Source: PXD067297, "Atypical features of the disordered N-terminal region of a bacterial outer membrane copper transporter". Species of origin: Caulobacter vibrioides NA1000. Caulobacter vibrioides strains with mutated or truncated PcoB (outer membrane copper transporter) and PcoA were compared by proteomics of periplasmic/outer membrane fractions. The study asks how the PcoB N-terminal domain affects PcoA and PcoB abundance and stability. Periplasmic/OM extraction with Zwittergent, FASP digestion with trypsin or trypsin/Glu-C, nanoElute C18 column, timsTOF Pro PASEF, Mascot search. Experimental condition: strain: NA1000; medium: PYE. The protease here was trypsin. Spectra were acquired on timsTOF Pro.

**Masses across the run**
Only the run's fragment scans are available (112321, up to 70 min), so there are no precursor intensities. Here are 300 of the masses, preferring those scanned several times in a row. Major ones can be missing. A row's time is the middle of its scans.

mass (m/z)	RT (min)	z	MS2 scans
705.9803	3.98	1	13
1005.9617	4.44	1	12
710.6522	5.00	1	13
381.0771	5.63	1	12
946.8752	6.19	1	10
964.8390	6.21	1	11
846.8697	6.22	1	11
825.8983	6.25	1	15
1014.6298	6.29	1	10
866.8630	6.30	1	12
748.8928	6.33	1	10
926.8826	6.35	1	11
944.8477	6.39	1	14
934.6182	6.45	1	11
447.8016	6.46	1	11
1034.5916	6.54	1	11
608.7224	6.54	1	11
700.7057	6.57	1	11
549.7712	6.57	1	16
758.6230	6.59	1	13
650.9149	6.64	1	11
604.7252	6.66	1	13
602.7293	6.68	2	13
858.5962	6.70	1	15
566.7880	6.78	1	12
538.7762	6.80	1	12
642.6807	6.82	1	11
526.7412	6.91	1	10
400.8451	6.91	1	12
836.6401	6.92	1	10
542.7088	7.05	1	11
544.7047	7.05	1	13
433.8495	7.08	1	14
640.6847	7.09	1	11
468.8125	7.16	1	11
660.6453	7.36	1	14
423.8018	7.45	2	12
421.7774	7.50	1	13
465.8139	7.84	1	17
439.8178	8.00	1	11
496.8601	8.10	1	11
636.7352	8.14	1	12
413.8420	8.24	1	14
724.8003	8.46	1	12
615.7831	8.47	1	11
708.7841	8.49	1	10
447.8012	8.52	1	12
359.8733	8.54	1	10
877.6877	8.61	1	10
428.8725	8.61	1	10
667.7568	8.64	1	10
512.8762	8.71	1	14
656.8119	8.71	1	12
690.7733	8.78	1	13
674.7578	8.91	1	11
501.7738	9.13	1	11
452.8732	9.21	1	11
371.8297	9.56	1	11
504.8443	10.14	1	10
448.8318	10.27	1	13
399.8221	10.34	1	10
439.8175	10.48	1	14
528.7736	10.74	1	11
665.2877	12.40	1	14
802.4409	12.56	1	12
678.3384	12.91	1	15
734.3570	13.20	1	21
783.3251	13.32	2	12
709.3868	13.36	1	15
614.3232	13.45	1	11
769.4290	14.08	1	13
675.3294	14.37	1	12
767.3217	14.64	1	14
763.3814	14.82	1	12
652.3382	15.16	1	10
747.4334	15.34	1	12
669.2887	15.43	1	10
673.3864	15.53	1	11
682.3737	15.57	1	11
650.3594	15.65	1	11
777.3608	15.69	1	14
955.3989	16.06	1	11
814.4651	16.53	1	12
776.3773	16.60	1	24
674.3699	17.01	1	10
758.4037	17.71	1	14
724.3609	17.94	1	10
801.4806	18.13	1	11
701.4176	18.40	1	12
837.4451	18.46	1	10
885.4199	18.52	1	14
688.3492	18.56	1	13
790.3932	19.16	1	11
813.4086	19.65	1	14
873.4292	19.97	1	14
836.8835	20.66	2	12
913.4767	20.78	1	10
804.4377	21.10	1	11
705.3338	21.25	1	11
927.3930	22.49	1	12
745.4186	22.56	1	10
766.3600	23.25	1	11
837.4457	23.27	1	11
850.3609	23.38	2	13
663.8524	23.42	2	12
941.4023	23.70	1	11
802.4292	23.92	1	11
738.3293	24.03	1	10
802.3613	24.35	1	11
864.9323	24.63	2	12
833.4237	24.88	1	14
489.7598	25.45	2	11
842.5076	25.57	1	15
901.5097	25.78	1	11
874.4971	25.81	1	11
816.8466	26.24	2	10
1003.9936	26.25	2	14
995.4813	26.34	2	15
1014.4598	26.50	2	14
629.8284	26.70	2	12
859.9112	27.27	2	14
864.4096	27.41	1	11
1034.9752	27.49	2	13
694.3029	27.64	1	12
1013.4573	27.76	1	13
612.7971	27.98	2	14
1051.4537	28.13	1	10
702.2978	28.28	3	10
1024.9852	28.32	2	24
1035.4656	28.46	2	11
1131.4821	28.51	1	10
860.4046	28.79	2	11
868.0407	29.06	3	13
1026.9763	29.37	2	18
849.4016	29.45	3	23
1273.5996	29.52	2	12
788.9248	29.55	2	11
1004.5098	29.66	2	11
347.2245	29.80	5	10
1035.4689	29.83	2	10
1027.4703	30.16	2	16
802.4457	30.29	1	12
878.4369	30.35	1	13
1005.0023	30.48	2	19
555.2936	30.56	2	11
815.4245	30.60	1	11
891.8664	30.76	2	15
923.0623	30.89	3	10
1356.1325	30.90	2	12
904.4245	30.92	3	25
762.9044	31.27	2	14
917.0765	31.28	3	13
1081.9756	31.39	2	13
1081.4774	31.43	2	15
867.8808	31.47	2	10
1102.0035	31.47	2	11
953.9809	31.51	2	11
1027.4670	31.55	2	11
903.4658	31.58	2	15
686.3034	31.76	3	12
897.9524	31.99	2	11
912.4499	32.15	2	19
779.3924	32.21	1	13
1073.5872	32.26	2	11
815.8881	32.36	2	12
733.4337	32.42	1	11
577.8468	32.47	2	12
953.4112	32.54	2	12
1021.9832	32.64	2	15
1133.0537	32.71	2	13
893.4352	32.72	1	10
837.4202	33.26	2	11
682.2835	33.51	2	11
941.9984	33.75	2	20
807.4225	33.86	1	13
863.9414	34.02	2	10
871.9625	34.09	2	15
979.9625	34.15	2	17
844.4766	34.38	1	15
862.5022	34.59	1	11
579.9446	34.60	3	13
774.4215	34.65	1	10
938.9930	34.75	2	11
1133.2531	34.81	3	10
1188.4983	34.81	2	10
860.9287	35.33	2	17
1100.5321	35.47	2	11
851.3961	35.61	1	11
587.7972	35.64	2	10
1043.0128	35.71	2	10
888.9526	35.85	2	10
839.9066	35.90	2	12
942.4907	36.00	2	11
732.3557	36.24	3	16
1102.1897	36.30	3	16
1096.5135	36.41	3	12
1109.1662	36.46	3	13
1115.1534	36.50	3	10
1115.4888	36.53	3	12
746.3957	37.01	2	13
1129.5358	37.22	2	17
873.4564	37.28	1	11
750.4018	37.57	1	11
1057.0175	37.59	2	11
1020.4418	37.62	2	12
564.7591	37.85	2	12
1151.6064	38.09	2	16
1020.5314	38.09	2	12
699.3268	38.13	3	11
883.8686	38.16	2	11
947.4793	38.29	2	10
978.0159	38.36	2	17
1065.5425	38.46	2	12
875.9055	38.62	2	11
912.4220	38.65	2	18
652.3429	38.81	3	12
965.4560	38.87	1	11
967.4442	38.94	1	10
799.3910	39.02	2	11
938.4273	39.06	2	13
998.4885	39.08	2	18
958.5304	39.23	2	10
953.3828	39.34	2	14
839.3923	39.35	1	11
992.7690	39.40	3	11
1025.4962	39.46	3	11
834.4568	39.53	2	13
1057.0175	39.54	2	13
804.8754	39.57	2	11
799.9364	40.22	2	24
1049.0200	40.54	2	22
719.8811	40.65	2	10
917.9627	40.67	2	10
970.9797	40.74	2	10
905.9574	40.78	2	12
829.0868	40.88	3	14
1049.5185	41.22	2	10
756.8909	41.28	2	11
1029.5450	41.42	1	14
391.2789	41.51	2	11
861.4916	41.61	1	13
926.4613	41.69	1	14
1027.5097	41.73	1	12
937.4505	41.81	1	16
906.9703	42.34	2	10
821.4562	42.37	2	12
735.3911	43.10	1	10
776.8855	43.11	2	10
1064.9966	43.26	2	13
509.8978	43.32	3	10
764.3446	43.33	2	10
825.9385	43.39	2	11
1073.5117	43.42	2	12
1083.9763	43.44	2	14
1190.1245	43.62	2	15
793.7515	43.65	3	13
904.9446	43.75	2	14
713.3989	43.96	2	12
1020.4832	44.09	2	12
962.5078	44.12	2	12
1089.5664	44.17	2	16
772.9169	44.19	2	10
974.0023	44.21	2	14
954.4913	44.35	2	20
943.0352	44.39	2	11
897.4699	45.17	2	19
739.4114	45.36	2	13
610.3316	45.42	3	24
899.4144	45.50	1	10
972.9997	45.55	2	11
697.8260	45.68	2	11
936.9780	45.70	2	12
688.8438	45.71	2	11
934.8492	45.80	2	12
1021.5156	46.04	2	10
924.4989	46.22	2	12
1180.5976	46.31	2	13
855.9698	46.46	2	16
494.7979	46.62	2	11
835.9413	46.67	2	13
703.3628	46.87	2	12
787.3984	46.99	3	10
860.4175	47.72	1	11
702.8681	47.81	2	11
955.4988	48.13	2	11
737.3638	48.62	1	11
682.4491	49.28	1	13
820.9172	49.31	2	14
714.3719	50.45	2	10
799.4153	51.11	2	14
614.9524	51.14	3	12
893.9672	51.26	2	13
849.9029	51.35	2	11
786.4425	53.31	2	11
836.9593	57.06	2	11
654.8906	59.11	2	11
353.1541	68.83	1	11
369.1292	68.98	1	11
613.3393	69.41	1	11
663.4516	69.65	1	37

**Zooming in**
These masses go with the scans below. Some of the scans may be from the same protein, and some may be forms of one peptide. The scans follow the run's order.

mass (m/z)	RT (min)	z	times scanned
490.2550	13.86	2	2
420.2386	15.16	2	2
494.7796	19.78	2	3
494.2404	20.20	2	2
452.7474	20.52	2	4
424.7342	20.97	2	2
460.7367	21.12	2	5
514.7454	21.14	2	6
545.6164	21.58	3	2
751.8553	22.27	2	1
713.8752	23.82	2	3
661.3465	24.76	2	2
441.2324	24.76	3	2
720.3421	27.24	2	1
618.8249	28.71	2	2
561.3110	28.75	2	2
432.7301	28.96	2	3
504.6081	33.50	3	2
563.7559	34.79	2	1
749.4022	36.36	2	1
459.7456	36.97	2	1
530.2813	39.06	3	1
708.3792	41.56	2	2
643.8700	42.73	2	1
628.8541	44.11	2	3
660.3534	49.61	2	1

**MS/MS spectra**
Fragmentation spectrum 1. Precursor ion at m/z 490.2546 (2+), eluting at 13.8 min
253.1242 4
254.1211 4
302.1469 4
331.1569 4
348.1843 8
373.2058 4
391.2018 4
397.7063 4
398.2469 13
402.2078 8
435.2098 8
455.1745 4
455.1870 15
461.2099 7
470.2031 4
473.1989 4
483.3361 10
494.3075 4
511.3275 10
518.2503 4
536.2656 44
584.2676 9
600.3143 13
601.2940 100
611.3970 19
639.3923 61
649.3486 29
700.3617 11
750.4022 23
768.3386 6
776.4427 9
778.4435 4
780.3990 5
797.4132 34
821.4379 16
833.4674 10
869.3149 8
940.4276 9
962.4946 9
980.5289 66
Putative peptide: ASATITSSGGK
Confidence in the match: 0.99
Runners-up: none
Source protein: TonB-dependent outer membrane receptor (CCNA_01155, A0A0H3C8S1)
What each peak is:
348.1843: y4
536.2656: y6
649.3486: y7
750.4022: y8
821.4379: y9
331.1569: b4
518.2503: y6-H2O
373.2058: int(SATI)

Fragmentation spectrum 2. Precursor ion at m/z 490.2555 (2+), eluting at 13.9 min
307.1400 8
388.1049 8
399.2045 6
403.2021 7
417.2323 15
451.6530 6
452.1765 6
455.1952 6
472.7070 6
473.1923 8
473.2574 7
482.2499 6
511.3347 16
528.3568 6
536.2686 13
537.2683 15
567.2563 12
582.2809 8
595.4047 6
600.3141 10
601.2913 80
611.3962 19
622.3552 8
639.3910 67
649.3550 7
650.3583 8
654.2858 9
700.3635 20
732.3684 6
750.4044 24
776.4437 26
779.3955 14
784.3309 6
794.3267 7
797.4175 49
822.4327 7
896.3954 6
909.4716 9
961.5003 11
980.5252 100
Same precursor as scan 1 and at about the same time. Shared peaks include that scan's y6, y7 and y8.
Putative peptide: ASATITSSGGK
Confidence in the match: 0.80
Runners-up: something unlisted - 0.20
Source protein: TonB-dependent outer membrane receptor (CCNA_01155, A0A0H3C8S1), if the peptide is right
What each peak is:
536.2686: y6
649.3550: y7
750.4044: y8

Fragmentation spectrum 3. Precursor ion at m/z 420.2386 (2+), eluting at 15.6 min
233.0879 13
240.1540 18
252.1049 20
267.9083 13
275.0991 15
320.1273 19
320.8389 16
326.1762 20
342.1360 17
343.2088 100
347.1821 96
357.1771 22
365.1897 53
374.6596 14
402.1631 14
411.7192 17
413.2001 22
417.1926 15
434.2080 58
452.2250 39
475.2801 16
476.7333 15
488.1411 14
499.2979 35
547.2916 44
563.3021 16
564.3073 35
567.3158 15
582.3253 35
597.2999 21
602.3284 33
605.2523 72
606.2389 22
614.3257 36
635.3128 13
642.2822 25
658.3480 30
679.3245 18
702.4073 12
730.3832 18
Putative peptide: HNISLQK
Confidence in the match: 0.45
Runners-up: HNLSLQK - 0.45
Leucine and isoleucine cannot be told apart here.
Source protein: TonB-dependent outer membrane receptor (CCNA_01155, A0A0H3C8S1)
What each peak is (first sequence):
475.2801: y4
702.4073: y6
252.1049: b2
365.1897: b3
452.2250: b4
347.1821: b6++
434.2080: b4-H2O
547.2916: b5-H2O
411.7192: p-NH3++

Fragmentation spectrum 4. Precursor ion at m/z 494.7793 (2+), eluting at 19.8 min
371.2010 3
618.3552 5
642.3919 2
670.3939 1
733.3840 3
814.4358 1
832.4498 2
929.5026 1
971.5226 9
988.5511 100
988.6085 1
Putative peptide: RVDLSVSGR
Confidence in the match: 0.90
Runners-up: none
Source protein: TonB-dependent outer membrane receptor (CCNA_01155, A0A0H3C8S1)
What each peak is:
618.3552: y6
733.3840: y7
832.4498: y8
371.2010: b3
670.3939: b6
814.4358: b8
642.3919: a6
988.5511: p

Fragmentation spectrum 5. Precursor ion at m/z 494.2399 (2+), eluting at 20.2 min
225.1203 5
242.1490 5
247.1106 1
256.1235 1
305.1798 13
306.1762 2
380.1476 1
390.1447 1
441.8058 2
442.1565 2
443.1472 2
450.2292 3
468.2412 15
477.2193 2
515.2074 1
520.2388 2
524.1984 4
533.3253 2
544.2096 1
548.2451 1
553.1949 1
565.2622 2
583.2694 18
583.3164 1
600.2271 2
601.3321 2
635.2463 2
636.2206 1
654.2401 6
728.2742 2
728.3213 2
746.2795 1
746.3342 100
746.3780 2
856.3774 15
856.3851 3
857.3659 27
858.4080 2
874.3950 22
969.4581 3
Putative peptide: LQYDYTGK
Confidence in the match: 0.99
Runners-up: none
Source protein: TonB-dependent outer membrane receptor (CCNA_01155, A0A0H3C8S1)
What each peak is:
305.1798: y3
468.2412: y4
583.2694: y5
746.3342: y6
874.3950: y7
242.1490: b2
520.2388: b4
450.2292: y4-H2O
565.2622: y5-H2O
728.3213: y6-H2O
856.3851: y7-H2O
857.3659: y7-NH3
225.1203: b2-NH3
442.1565: int(YDY)

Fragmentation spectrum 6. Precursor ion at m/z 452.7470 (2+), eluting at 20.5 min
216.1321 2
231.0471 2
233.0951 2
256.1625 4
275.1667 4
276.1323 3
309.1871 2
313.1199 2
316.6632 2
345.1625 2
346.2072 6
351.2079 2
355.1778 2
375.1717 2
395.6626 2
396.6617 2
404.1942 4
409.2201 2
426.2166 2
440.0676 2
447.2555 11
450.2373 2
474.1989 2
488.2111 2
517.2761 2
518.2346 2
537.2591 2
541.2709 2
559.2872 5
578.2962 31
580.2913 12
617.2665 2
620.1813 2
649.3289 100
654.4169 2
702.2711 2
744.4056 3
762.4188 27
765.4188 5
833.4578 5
Putative peptide: AAIAMTAGAK
Confidence in the match: 0.99
Runners-up: none
Source protein: Imidazolonepropionase related amidohydrolase (CCNA_02050, A0A0H3C824)
What each peak is:
275.1667: y3
346.2072: y4
447.2555: y5
578.2962: y6
649.3289: y7
762.4188: y8
833.4578: y9
256.1625: b3
559.2872: b6
316.6632: y7-NH3++
744.4056: y8-H2O
309.1871: b4-H2O
541.2709: b6-H2O
233.0951: int(MT)

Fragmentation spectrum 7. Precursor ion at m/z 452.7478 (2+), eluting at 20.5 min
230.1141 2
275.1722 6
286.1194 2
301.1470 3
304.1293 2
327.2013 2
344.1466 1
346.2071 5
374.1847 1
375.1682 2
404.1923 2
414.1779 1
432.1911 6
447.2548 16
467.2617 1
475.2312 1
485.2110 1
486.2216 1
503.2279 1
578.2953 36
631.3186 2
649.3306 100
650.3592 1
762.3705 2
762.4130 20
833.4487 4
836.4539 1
The same precursor as scan 6 and at about the same time. The peaks in common include that scan's y3, y4, y5, y6, y7, y8 and y9.
Putative peptide: AAIAMTAGAK
Confidence in the match: 0.99
Runners-up: none
Source protein: Imidazolonepropionase related amidohydrolase (CCNA_02050, A0A0H3C824)
What each peak is:
275.1722: y3
346.2071: y4
447.2548: y5
578.2953: y6
649.3306: y7
762.4130: y8
833.4487: y9
327.2013: b4
631.3186: y7-H2O
230.1141: int(TAG)
286.1194: int(AMT-H2O)
301.1470: int(TAGA)
304.1293: int(AMT)
375.1682: int(AMTA)

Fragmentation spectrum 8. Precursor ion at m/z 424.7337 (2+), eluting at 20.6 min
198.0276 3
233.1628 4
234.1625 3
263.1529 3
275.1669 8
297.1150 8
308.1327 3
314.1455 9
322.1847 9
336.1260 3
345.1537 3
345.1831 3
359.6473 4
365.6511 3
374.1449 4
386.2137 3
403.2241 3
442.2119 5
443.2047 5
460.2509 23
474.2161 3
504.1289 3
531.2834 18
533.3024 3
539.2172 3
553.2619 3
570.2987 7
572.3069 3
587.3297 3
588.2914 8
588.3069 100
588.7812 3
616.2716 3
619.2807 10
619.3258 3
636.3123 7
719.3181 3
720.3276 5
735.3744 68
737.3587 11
Putative peptide: LFGAGQGAK
Confidence in the match: 0.99
Runners-up: none
Source protein: Glucose/fructose transport protein (CCNA_00857, A0A0H3C6H3)
What each peak is:
275.1669: y3
403.2241: y4
460.2509: y5
531.2834: y6
588.3069: y7
735.3744: y8
233.1628: a2
314.1455: int(GAGQ)

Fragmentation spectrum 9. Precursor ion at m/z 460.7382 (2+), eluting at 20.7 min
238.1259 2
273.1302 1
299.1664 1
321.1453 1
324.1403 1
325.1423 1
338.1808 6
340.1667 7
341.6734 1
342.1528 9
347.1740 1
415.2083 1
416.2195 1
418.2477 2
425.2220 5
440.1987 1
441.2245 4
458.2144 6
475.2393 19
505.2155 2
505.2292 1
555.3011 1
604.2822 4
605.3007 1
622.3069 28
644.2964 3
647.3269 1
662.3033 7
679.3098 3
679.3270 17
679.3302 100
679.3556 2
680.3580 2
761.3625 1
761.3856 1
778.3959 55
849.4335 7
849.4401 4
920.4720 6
Putative peptide: AAVGFHYR
Confidence in the match: 0.99
Runners-up: none
Source protein: TonB-dependent outer membrane receptor (CCNA_01155, A0A0H3C8S1)
What each peak is:
338.1808: y2
475.2393: y3
622.3069: y4
679.3302: y5
340.1667: y5++
778.3959: y6
849.4335: y7
425.2220: y7++
299.1664: b4
458.2144: y3-NH3
662.3033: y5-NH3
761.3625: y6-NH3
920.4720: p
342.1528: int(GFH)
441.2245: int(VGFH)
505.2155: int(GFHY)

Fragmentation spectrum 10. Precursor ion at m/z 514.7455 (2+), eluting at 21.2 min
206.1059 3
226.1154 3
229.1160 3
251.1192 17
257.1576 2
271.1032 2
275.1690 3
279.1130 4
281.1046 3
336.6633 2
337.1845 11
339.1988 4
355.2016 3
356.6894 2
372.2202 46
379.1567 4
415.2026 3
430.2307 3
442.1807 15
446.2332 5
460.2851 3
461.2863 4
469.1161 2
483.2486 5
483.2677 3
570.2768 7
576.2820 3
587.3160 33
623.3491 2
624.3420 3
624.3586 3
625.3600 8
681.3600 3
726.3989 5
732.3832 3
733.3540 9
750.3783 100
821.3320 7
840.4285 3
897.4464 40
Putative peptide: MFYSQPQK
Confidence in the match: 0.99
Runners-up: none
Source protein: TonB-dependent outer membrane receptor (CCNA_01155, A0A0H3C8S1)
What each peak is:
275.1690: y2
372.2202: y3
587.3160: y5
750.3783: y6
897.4464: y7
279.1130: b2
442.1807: b3
355.2016: y3-NH3
483.2486: y4-NH3
733.3540: y6-NH3
251.1192: a2

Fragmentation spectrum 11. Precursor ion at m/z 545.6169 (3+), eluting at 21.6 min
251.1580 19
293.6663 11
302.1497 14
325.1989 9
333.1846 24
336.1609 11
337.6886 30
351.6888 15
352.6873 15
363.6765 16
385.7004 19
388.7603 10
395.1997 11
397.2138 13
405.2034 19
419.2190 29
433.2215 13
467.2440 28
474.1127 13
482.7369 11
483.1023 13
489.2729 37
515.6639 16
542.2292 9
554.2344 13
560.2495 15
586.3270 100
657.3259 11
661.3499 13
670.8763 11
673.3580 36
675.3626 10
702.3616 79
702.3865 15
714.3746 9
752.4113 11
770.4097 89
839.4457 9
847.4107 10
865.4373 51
Putative peptide: AHSHLGVYPSPGVSAR
Confidence in the match: 0.90
Runners-up: none
Source protein: Imidazolonepropionase related amidohydrolase (CCNA_02050, A0A0H3C824)
What each peak is:
333.1846: y3
489.2729: y5
586.3270: y6
293.6663: y6++
673.3580: y7
770.4097: y8
467.2440: y9++
302.1497: b6++
702.3616: b7
351.6888: b7++
865.4373: b8
433.2215: b8++
752.4113: y8-H2O
661.3499: y13-H2O++
847.4107: b8-H2O
395.1997: int(SHLG)

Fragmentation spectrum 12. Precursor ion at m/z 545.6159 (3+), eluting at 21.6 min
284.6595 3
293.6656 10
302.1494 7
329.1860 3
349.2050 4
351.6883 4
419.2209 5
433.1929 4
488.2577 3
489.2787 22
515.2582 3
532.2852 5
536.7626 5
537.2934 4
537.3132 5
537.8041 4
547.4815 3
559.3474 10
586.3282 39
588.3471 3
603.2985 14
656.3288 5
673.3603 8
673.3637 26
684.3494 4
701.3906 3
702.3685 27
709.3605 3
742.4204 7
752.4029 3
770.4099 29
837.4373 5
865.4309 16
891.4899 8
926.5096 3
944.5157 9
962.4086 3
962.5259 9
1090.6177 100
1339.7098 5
Same precursor as scan 11 and at about the same time. The peaks in common include that scan's b7, b7++, b8, y5, y6, y6++, y7 and y8.
Putative peptide: AHSHLGVYPSPGVSAR
Confidence in the match: 0.99
Runners-up: none
Source protein: Imidazolonepropionase related amidohydrolase (CCNA_02050, A0A0H3C824)
What each peak is:
489.2787: y5
586.3282: y6
293.6656: y6++
673.3637: y7
770.4099: y8
1339.7098: y13
433.1929: b4
603.2985: b6
302.1494: b6++
702.3685: b7
351.6883: b7++
865.4309: b8
284.6595: y6-H2O++
656.3288: y7-NH3
752.4029: y8-H2O
684.3494: b7-H2O
837.4373: a8

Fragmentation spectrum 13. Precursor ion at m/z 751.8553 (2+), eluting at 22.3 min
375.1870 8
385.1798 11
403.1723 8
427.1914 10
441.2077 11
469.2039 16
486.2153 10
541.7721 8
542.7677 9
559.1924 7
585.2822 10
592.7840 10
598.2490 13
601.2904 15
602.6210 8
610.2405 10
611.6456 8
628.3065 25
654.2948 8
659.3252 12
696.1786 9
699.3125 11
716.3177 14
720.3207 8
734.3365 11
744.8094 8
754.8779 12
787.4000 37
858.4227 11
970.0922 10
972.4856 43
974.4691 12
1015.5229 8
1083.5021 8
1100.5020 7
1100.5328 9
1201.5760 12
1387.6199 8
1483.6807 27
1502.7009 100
Putative peptide: TEATQNAAGTTFYK
Confidence in the match: 0.90
Runners-up: none
Source protein: TonB-dependent outer membrane receptor (CCNA_01155, A0A0H3C8S1)
What each peak is:
787.4000: y7
858.4227: y8
972.4856: y9
1100.5328: y10
1201.5760: y11
601.2904: y11++
716.3177: b7
1083.5021: y10-NH3
541.7721: y10-H2O++
592.7840: y11-NH3++
628.3065: y12-NH3++
1502.7009: p
385.1798: int(QNAA)

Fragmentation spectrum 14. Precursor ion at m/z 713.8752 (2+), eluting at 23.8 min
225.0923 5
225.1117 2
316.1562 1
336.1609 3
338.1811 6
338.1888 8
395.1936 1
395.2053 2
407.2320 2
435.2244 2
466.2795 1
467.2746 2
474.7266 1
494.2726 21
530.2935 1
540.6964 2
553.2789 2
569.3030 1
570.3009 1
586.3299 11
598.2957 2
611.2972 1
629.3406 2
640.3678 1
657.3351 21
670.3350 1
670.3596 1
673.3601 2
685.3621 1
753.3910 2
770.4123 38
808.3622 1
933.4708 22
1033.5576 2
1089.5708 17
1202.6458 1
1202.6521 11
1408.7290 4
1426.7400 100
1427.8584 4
Compared with scan 12, this peptide measures about 208.09 Da lighter. Shared peaks include that scan's y6, y7 and y8. Shifted by that mass: that scan's b6 to 395.2053 (b4 here), b7 to 494.2726 (b5 here), b8 to 657.3351 (b6 here).
Putative peptide: SHLGVYPSPGVSAR
Confidence in the match: 0.99
Runners-up: none
Source protein: Imidazolonepropionase related amidohydrolase (CCNA_02050, A0A0H3C824)
What each peak is:
586.3299: y6
673.3601: y7
770.4123: y8
933.4708: y9
1089.5708: y11
1202.6521: y12
670.3596: y13++
338.1811: b3
395.2053: b4
494.2726: b5
657.3351: b6
316.1562: y3-NH3
569.3030: y6-NH3
753.3910: y8-NH3
466.2795: a5
629.3406: a6
1426.7400: p

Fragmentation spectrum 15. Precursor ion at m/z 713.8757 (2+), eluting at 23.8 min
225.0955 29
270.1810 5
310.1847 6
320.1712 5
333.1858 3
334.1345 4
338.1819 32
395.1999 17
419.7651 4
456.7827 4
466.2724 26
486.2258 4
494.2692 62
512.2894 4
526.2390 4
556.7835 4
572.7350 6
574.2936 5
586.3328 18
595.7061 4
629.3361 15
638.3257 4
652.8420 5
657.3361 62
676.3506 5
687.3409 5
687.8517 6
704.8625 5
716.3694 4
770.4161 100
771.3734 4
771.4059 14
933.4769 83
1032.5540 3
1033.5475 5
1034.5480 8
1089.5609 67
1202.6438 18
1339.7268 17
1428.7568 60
Same precursor as scan 14 and at about the same time. Shared peaks include that scan's b4, b5, b6, y6, y8, y9, y11 and y12.
Putative peptide: SHLGVYPSPGVSAR
Confidence in the match: 0.99
Runners-up: none
Source protein: Imidazolonepropionase related amidohydrolase (CCNA_02050, A0A0H3C824)
What each peak is:
333.1858: y3
586.3328: y6
770.4161: y8
933.4769: y9
1032.5540: y10
1089.5609: y11
1202.6438: y12
1339.7268: y13
225.0955: b2
338.1819: b3
395.1999: b4
494.2692: b5
657.3361: b6
320.1712: b3-H2O
310.1847: a3
629.3361: a6
704.8625: p-H2O++
270.1810: int(LGV)

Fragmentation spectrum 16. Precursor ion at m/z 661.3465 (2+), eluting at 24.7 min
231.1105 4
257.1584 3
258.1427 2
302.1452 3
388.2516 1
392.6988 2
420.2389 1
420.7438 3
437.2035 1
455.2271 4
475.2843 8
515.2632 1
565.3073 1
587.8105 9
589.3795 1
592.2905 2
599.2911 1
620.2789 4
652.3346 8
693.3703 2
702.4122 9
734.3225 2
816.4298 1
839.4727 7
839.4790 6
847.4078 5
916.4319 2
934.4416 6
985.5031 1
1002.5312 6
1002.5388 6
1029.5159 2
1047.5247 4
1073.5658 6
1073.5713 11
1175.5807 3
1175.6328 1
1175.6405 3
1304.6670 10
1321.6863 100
Putative peptide: FTAYHNISLQK
Confidence in the match: 0.50
Runners-up: FTAYHNLSLQK - 0.50
Leucine and isoleucine cannot be told apart here.
Source protein: TonB-dependent outer membrane receptor (CCNA_01155, A0A0H3C8S1)
What each peak is (first sequence):
388.2516: y3
475.2843: y4
702.4122: y6
839.4727: y7
420.2389: y7++
1002.5388: y8
1073.5713: y9
587.8105: y10++
620.2789: b5
734.3225: b6
847.4078: b7
934.4416: b8
1047.5247: b9
1175.5807: b10
257.1584: y2-H2O
258.1427: y2-NH3
985.5031: y8-NH3
231.1105: b2-H2O
302.1452: b3-H2O
916.4319: b8-H2O
1029.5159: b9-H2O
515.2632: b9-H2O++
652.3346: p-H2O++
1321.6863: p

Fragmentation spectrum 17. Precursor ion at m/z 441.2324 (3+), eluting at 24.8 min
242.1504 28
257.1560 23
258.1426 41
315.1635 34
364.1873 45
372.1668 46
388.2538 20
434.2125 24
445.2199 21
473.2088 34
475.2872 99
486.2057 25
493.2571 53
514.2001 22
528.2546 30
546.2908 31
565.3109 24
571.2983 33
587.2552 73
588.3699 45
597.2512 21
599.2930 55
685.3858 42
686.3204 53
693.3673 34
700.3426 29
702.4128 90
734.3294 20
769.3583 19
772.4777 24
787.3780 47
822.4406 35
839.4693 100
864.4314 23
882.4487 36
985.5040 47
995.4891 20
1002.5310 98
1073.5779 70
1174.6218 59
Putative peptide: FTAYHNISLQK
Confidence in the match: 0.50
Runners-up: FTAYHNLSLQK - 0.50
Leucine and isoleucine cannot be told apart here.
Source protein: TonB-dependent outer membrane receptor (CCNA_01155, A0A0H3C8S1)
What each peak is (first sequence):
388.2538: y3
475.2872: y4
588.3699: y5
702.4128: y6
839.4693: y7
1002.5310: y8
1073.5779: y9
1174.6218: y10
734.3294: b6
258.1426: y2-NH3
685.3858: y6-NH3
822.4406: y7-NH3
985.5040: y8-NH3
493.2571: y8-NH3++
242.1504: int(LQ)
315.1635: int(NIS)
372.1668: int(AYH)
486.2057: int(AYHN)
528.2546: int(YHNI)

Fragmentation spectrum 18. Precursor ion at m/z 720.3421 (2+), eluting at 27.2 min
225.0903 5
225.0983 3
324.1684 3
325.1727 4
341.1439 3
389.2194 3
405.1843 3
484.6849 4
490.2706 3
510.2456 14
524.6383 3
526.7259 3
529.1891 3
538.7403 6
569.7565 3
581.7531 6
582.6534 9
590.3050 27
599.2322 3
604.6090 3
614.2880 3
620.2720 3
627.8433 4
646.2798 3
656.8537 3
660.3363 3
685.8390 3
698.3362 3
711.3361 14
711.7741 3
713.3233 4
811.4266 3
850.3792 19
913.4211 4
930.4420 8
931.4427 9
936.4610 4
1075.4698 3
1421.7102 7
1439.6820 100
Putative peptide: HSVWPQDPGFNR
Confidence in the match: 0.65
Runners-up: something unlisted - 0.35
Source protein: Imidazolonepropionase related amidohydrolase (CCNA_02050, A0A0H3C824), if the peptide is right
What each peak is:
590.3050: y5
930.4420: y8
225.0983: b2
324.1684: b3
510.2456: b4
850.3792: b7
913.4211: y8-NH3
711.3361: p-H2O++
1439.6820: p
341.1439: int(PQD)
931.4427: y8 isotope

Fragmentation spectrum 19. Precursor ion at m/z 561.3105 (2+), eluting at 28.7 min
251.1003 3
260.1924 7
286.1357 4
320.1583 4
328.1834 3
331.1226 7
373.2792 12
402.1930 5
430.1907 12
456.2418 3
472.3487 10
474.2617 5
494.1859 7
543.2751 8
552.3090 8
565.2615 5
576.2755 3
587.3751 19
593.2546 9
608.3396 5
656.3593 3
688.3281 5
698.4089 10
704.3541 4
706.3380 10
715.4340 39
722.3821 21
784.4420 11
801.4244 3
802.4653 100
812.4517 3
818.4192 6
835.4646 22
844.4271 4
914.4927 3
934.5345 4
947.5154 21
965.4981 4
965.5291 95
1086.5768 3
Putative peptide: GVYSQDVILK
Confidence in the match: 0.99
Runners-up: none
Source protein: TonB-dependent outer membrane receptor (CCNA_01155, A0A0H3C8S1)
What each peak is:
373.2792: y3
472.3487: y4
587.3751: y5
715.4340: y6
802.4653: y7
965.5291: y8
320.1583: b3
698.4089: y6-NH3
947.5154: y8-H2O
474.2617: y8-H2O++
552.3090: p-H2O++
251.1003: int(YS)
328.1834: int(DVI)
331.1226: int(SQD)
430.1907: int(SQDV)
456.2418: int(QDVI)
494.1859: int(YSQD)

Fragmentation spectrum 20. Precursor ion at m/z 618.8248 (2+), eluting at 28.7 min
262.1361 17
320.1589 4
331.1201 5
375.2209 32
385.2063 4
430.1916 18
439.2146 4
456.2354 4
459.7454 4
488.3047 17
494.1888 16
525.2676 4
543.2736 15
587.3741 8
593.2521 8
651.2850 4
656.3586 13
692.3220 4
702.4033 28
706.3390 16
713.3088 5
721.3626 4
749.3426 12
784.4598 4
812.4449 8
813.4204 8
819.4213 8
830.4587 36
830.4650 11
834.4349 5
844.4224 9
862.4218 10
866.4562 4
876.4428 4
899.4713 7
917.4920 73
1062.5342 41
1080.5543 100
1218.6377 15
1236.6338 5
Relative to scan 19, the neutral mass is about 115.03 Da heavier. The peaks in common include scan 19's b3. Moved by the same mass: scan 19's y3 to 488.3047 (y4 here), y4 to 587.3741 (y5 here), y5 to 702.4033 (y6 here), y6 to 830.4587 (y7 here), y7 to 917.4920 (y8 here).
Putative peptide: GVYSQDVILKD
Confidence in the match: 0.99
Runners-up: none
Source protein: TonB-dependent outer membrane receptor (CCNA_01155, A0A0H3C8S1)
What each peak is:
262.1361: y2
375.2209: y3
488.3047: y4
587.3741: y5
702.4033: y6
830.4587: y7
917.4920: y8
1080.5543: y9
320.1589: b3
749.3426: b7
862.4218: b8
812.4449: y7-H2O
813.4204: y7-NH3
899.4713: y8-H2O
1062.5342: y9-H2O
844.4224: b8-H2O
834.4349: a8
1236.6338: p
430.1916: int(SQDV)
494.1888: int(YSQD)

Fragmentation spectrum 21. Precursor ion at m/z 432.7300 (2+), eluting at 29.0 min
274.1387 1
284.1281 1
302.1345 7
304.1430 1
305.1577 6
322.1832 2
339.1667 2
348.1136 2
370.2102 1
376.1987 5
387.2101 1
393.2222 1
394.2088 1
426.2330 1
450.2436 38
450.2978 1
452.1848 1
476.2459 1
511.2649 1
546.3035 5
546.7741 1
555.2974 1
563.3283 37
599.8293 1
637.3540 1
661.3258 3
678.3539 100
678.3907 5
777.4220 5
Putative peptide: SVDIGAFR
Confidence in the match: 0.99
Runners-up: none
Source protein: TonB-dependent outer membrane receptor (CCNA_01155, A0A0H3C8S1)
What each peak is:
322.1832: y2
393.2222: y3
450.2436: y4
563.3283: y5
678.3539: y6
777.4220: y7
302.1345: b3
305.1577: y2-NH3
376.1987: y3-NH3
546.3035: y5-NH3
661.3258: y6-NH3
274.1387: a3

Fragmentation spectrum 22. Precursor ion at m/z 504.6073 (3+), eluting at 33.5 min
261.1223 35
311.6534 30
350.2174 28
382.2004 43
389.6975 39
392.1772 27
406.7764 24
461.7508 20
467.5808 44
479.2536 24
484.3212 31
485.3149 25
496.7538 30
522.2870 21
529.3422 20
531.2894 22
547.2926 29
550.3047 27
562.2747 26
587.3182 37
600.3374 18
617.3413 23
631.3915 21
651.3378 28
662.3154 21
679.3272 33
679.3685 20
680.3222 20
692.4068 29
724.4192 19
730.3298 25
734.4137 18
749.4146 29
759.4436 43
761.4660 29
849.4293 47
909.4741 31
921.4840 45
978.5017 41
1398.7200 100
Putative peptide: LPAGPVGAAVGFHYR
Confidence in the match: 0.99
Runners-up: none
Source protein: TonB-dependent outer membrane receptor (CCNA_01155, A0A0H3C8S1)
What each peak is:
311.6534: y4++
679.3272: y5
389.6975: y6++
849.4293: y7
651.3378: y13++
1398.7200: y14
734.4137: b9

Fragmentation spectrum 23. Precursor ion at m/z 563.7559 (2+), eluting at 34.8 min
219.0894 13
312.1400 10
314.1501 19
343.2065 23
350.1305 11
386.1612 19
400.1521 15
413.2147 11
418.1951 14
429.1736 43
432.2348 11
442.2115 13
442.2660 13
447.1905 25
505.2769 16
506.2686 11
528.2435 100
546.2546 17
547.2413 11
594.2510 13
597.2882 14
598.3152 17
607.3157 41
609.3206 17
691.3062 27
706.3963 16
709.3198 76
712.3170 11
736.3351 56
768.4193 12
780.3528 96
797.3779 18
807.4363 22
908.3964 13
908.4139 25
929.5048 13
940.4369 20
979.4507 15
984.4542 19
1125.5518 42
Putative peptide: DPFSVYAQAE
Confidence in the match: 0.99
Runners-up: none
Source protein: Imidazolonepropionase related amidohydrolase (CCNA_02050, A0A0H3C824)
What each peak is:
418.1951: y4
447.1905: b4
546.2546: b5
709.3198: b6
780.3528: b7
908.4139: b8
979.4507: b9
429.1736: b4-H2O
528.2435: b5-H2O
691.3062: b6-H2O

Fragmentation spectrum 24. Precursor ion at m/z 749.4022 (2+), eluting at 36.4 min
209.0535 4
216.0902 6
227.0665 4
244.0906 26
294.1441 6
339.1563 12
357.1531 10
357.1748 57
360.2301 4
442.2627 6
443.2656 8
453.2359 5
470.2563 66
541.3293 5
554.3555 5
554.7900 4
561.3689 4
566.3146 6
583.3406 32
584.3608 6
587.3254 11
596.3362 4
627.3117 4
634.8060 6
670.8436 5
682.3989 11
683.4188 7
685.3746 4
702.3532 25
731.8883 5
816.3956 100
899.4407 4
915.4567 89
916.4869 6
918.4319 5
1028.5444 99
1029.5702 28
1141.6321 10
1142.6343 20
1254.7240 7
Putative peptide: DQLLIVNDNNLAR
Confidence in the match: 0.99
Runners-up: none
Source protein: Zinc metalloprotease (CCNA_00921, A0A0H3C6T5)
What each peak is:
587.3254: y5
702.3532: y6
816.3956: y7
915.4567: y8
1028.5444: y9
1141.6321: y10
1254.7240: y11
244.0906: b2
357.1748: b3
470.2563: b4
583.3406: b5
227.0665: b2-NH3
453.2359: b4-NH3
566.3146: b5-NH3
442.2627: a4

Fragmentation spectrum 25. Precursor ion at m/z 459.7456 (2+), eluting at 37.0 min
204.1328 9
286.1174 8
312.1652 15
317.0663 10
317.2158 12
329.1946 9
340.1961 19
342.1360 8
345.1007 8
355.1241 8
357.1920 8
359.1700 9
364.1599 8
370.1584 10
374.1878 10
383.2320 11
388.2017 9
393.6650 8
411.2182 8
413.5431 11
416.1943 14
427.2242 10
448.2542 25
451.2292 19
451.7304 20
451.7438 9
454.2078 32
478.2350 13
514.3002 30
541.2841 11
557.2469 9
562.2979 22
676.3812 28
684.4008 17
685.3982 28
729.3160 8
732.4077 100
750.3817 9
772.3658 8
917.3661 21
Putative peptide: WGINMIGK
Confidence in the match: 0.99
Runners-up: none
Source protein: TonB-dependent outer membrane receptor (CCNA_01155, A0A0H3C8S1)
What each peak is:
204.1328: y2
317.2158: y3
448.2542: y4
562.2979: y5
732.4077: y7
357.1920: b3
772.3658: b7
454.2078: b4-NH3
329.1946: a3
451.2292: p-NH3++
359.1700: int(INM)
416.1943: int(GINM)
451.7304: p-NH3++ isotope

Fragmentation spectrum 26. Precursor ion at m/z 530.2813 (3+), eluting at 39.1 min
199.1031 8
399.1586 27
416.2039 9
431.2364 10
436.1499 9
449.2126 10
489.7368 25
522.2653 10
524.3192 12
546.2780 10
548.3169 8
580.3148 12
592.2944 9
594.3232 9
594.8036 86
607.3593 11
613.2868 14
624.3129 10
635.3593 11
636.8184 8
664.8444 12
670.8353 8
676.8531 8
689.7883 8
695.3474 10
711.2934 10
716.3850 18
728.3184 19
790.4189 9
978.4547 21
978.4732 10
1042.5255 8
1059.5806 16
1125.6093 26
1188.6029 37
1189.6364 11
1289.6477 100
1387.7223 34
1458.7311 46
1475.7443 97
Putative peptide: ISVTPLHIDLTHNE
Confidence in the match: 0.99
Runners-up: none
Source protein: 5'-nucleotidase SurE (surE, B8GX52)
What each peak is:
399.1586: y3
613.2868: y5
728.3184: y6
978.4732: y8
489.7368: y8++
546.2780: y9++
1188.6029: y10
594.8036: y10++
1289.6477: y11
1475.7443: y13
711.2934: y6-NH3
636.8184: y11-NH3++
1458.7311: y13-NH3

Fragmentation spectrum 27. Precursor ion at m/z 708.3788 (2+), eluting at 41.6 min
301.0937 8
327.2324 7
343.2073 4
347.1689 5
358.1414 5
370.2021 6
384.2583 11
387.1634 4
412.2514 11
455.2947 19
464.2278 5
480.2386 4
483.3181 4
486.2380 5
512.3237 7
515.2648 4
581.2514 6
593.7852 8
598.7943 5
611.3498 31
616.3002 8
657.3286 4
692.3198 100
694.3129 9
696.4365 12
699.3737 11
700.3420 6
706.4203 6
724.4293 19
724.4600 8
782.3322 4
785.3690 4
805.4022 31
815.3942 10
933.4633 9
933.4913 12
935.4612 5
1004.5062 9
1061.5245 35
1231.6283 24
Putative peptide: LAGLGAQLPMGTMR
Confidence in the match: 0.99
Runners-up: none
Source protein: DUF4139 domain-containing protein (CCNA_01090, A0A0H3C8L8)
What each peak is:
464.2278: y4
692.3198: y6
805.4022: y7
933.4633: y8
1004.5062: y9
1061.5245: y10
1231.6283: y12
412.2514: b5
611.3498: b7
724.4293: b8
706.4203: b8-H2O
384.2583: a5
696.4365: a8
699.3737: p-H2O++

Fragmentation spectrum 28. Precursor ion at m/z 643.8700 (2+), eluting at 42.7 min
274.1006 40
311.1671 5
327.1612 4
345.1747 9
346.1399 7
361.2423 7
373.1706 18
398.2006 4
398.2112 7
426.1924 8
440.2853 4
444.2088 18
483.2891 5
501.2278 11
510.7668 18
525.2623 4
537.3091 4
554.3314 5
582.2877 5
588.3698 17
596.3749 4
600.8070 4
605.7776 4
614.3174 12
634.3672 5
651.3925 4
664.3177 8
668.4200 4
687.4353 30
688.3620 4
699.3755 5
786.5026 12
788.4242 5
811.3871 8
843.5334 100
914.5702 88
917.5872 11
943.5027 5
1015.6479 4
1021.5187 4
Putative peptide: SDAVAGVVNIITK
Confidence in the match: 0.99
Runners-up: none
Source protein: TonB-dependent outer membrane receptor (CCNA_01155, A0A0H3C8S1)
What each peak is:
361.2423: y3
588.3698: y5
687.4353: y6
786.5026: y7
843.5334: y8
914.5702: y9
274.1006: b3
373.1706: b4
444.2088: b5
501.2278: b6
699.3755: b8
426.1924: b5-H2O
582.2877: b7-H2O
345.1747: a4
440.2853: int(VNII)

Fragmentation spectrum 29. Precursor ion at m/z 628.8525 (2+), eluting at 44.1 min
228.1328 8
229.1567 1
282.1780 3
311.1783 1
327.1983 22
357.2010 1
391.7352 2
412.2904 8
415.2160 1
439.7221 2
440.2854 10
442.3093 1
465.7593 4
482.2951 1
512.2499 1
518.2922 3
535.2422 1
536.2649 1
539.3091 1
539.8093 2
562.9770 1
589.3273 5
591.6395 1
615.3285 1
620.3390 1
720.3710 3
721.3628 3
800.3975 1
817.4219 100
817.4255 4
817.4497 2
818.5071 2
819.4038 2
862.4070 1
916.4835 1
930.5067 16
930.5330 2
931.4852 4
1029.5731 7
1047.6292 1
Putative peptide: LNVLPMAITER
Confidence in the match: 0.99
Runners-up: none
Source protein: TonB-dependent outer membrane receptor (CCNA_01155, A0A0H3C8S1)
What each peak is:
518.2922: y4
589.3273: y5
720.3710: y6
817.4219: y7
930.5067: y8
465.7593: y8++
1029.5731: y9
228.1328: b2
327.1983: b3
440.2854: b4
800.3975: y7-NH3
412.2904: a4
620.3390: p-NH3++
415.2160: int(AITE)

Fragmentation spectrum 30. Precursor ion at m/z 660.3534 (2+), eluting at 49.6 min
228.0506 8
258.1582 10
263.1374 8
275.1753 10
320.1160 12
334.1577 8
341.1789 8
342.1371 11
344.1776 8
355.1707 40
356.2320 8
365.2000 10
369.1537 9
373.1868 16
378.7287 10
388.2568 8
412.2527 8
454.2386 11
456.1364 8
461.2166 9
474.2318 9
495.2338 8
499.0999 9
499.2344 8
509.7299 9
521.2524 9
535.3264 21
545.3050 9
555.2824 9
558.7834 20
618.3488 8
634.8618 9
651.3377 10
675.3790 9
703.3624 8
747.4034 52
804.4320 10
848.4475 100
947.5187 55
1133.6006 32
Putative peptide: VSWVTPDFLAGK
Confidence in the match: 0.99
Runners-up: none
Source protein: TonB-dependent outer membrane receptor (CCNA_01155, A0A0H3C8S1)
What each peak is:
275.1753: y3
388.2568: y4
535.3264: y5
747.4034: y7
848.4475: y8
947.5187: y9
1133.6006: y10
373.1868: b3
365.2000: y7-H2O++
558.7834: y10-NH3++
355.1707: b3-H2O
454.2386: b4-H2O
474.2318: int(SWVT)

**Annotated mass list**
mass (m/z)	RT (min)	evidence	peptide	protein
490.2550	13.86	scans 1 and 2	ASATITSSGGK	TonB-dependent outer membrane receptor (A0A0H3C8S1)
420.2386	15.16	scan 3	HNISLQK (I or L uncertain)	TonB-dependent outer membrane receptor (A0A0H3C8S1)
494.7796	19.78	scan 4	RVDLSVSGR	TonB-dependent outer membrane receptor (A0A0H3C8S1)
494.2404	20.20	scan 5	LQYDYTGK	TonB-dependent outer membrane receptor (A0A0H3C8S1)
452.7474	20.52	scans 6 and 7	AAIAMTAGAK	Imidazolonepropionase related amidohydrolase (A0A0H3C824)
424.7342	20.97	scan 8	LFGAGQGAK	Glucose/fructose transport protein (A0A0H3C6H3)
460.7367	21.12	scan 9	AAVGFHYR	TonB-dependent outer membrane receptor (A0A0H3C8S1)
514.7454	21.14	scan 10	MFYSQPQK	TonB-dependent outer membrane receptor (A0A0H3C8S1)
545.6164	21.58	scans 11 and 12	AHSHLGVYPSPGVSAR	Imidazolonepropionase related amidohydrolase (A0A0H3C824)
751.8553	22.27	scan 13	TEATQNAAGTTFYK	TonB-dependent outer membrane receptor (A0A0H3C8S1)
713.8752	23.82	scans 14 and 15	SHLGVYPSPGVSAR	Imidazolonepropionase related amidohydrolase (A0A0H3C824)
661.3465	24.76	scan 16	FTAYHNISLQK (I or L uncertain)	TonB-dependent outer membrane receptor (A0A0H3C8S1)
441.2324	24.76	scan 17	FTAYHNISLQK (I or L uncertain)	TonB-dependent outer membrane receptor (A0A0H3C8S1)
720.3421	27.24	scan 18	HSVWPQDPGFNR (uncertain)	Imidazolonepropionase related amidohydrolase (A0A0H3C824), if the peptide is right
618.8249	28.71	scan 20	GVYSQDVILKD	TonB-dependent outer membrane receptor (A0A0H3C8S1)
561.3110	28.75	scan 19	GVYSQDVILK	TonB-dependent outer membrane receptor (A0A0H3C8S1)
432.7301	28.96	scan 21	SVDIGAFR	TonB-dependent outer membrane receptor (A0A0H3C8S1)
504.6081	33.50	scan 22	LPAGPVGAAVGFHYR	TonB-dependent outer membrane receptor (A0A0H3C8S1)
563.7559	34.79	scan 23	DPFSVYAQAE	Imidazolonepropionase related amidohydrolase (A0A0H3C824)
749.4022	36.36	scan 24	DQLLIVNDNNLAR	Zinc metalloprotease (A0A0H3C6T5)
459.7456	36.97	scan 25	WGINMIGK	TonB-dependent outer membrane receptor (A0A0H3C8S1)
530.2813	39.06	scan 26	ISVTPLHIDLTHNE	surE
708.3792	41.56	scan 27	LAGLGAQLPMGTMR	DUF4139 domain-containing protein (A0A0H3C8L8)
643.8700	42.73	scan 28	SDAVAGVVNIITK	TonB-dependent outer membrane receptor (A0A0H3C8S1)
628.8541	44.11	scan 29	LNVLPMAITER	TonB-dependent outer membrane receptor (A0A0H3C8S1)
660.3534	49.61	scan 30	VSWVTPDFLAGK	TonB-dependent outer membrane receptor (A0A0H3C8S1)

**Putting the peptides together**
- Scans 1, 3, 4, 5, 9, 10, 13, 16, 17, 19, 20, 21, 22, 25, 28, 29 and 30: 16 peptides of TonB-dependent outer membrane receptor (CCNA_01155, A0A0H3C8S1). These scans cover residues 145-155, 169-181, 191-198, 288-295, 461-479, 498-509, 544-558, 610-618, 712-722, 880-887, 893-906 and 911-921 of its 977 residues. Scan 2 may belong here too.
- Scans 6, 7, 11, 12, 14, 15 and 23: 4 peptides of Imidazolonepropionase related amidohydrolase (CCNA_02050, A0A0H3C824). These scans cover residues 129-144, 392-401 and 446-455 of its 489 residues. Scan 18 may belong here too.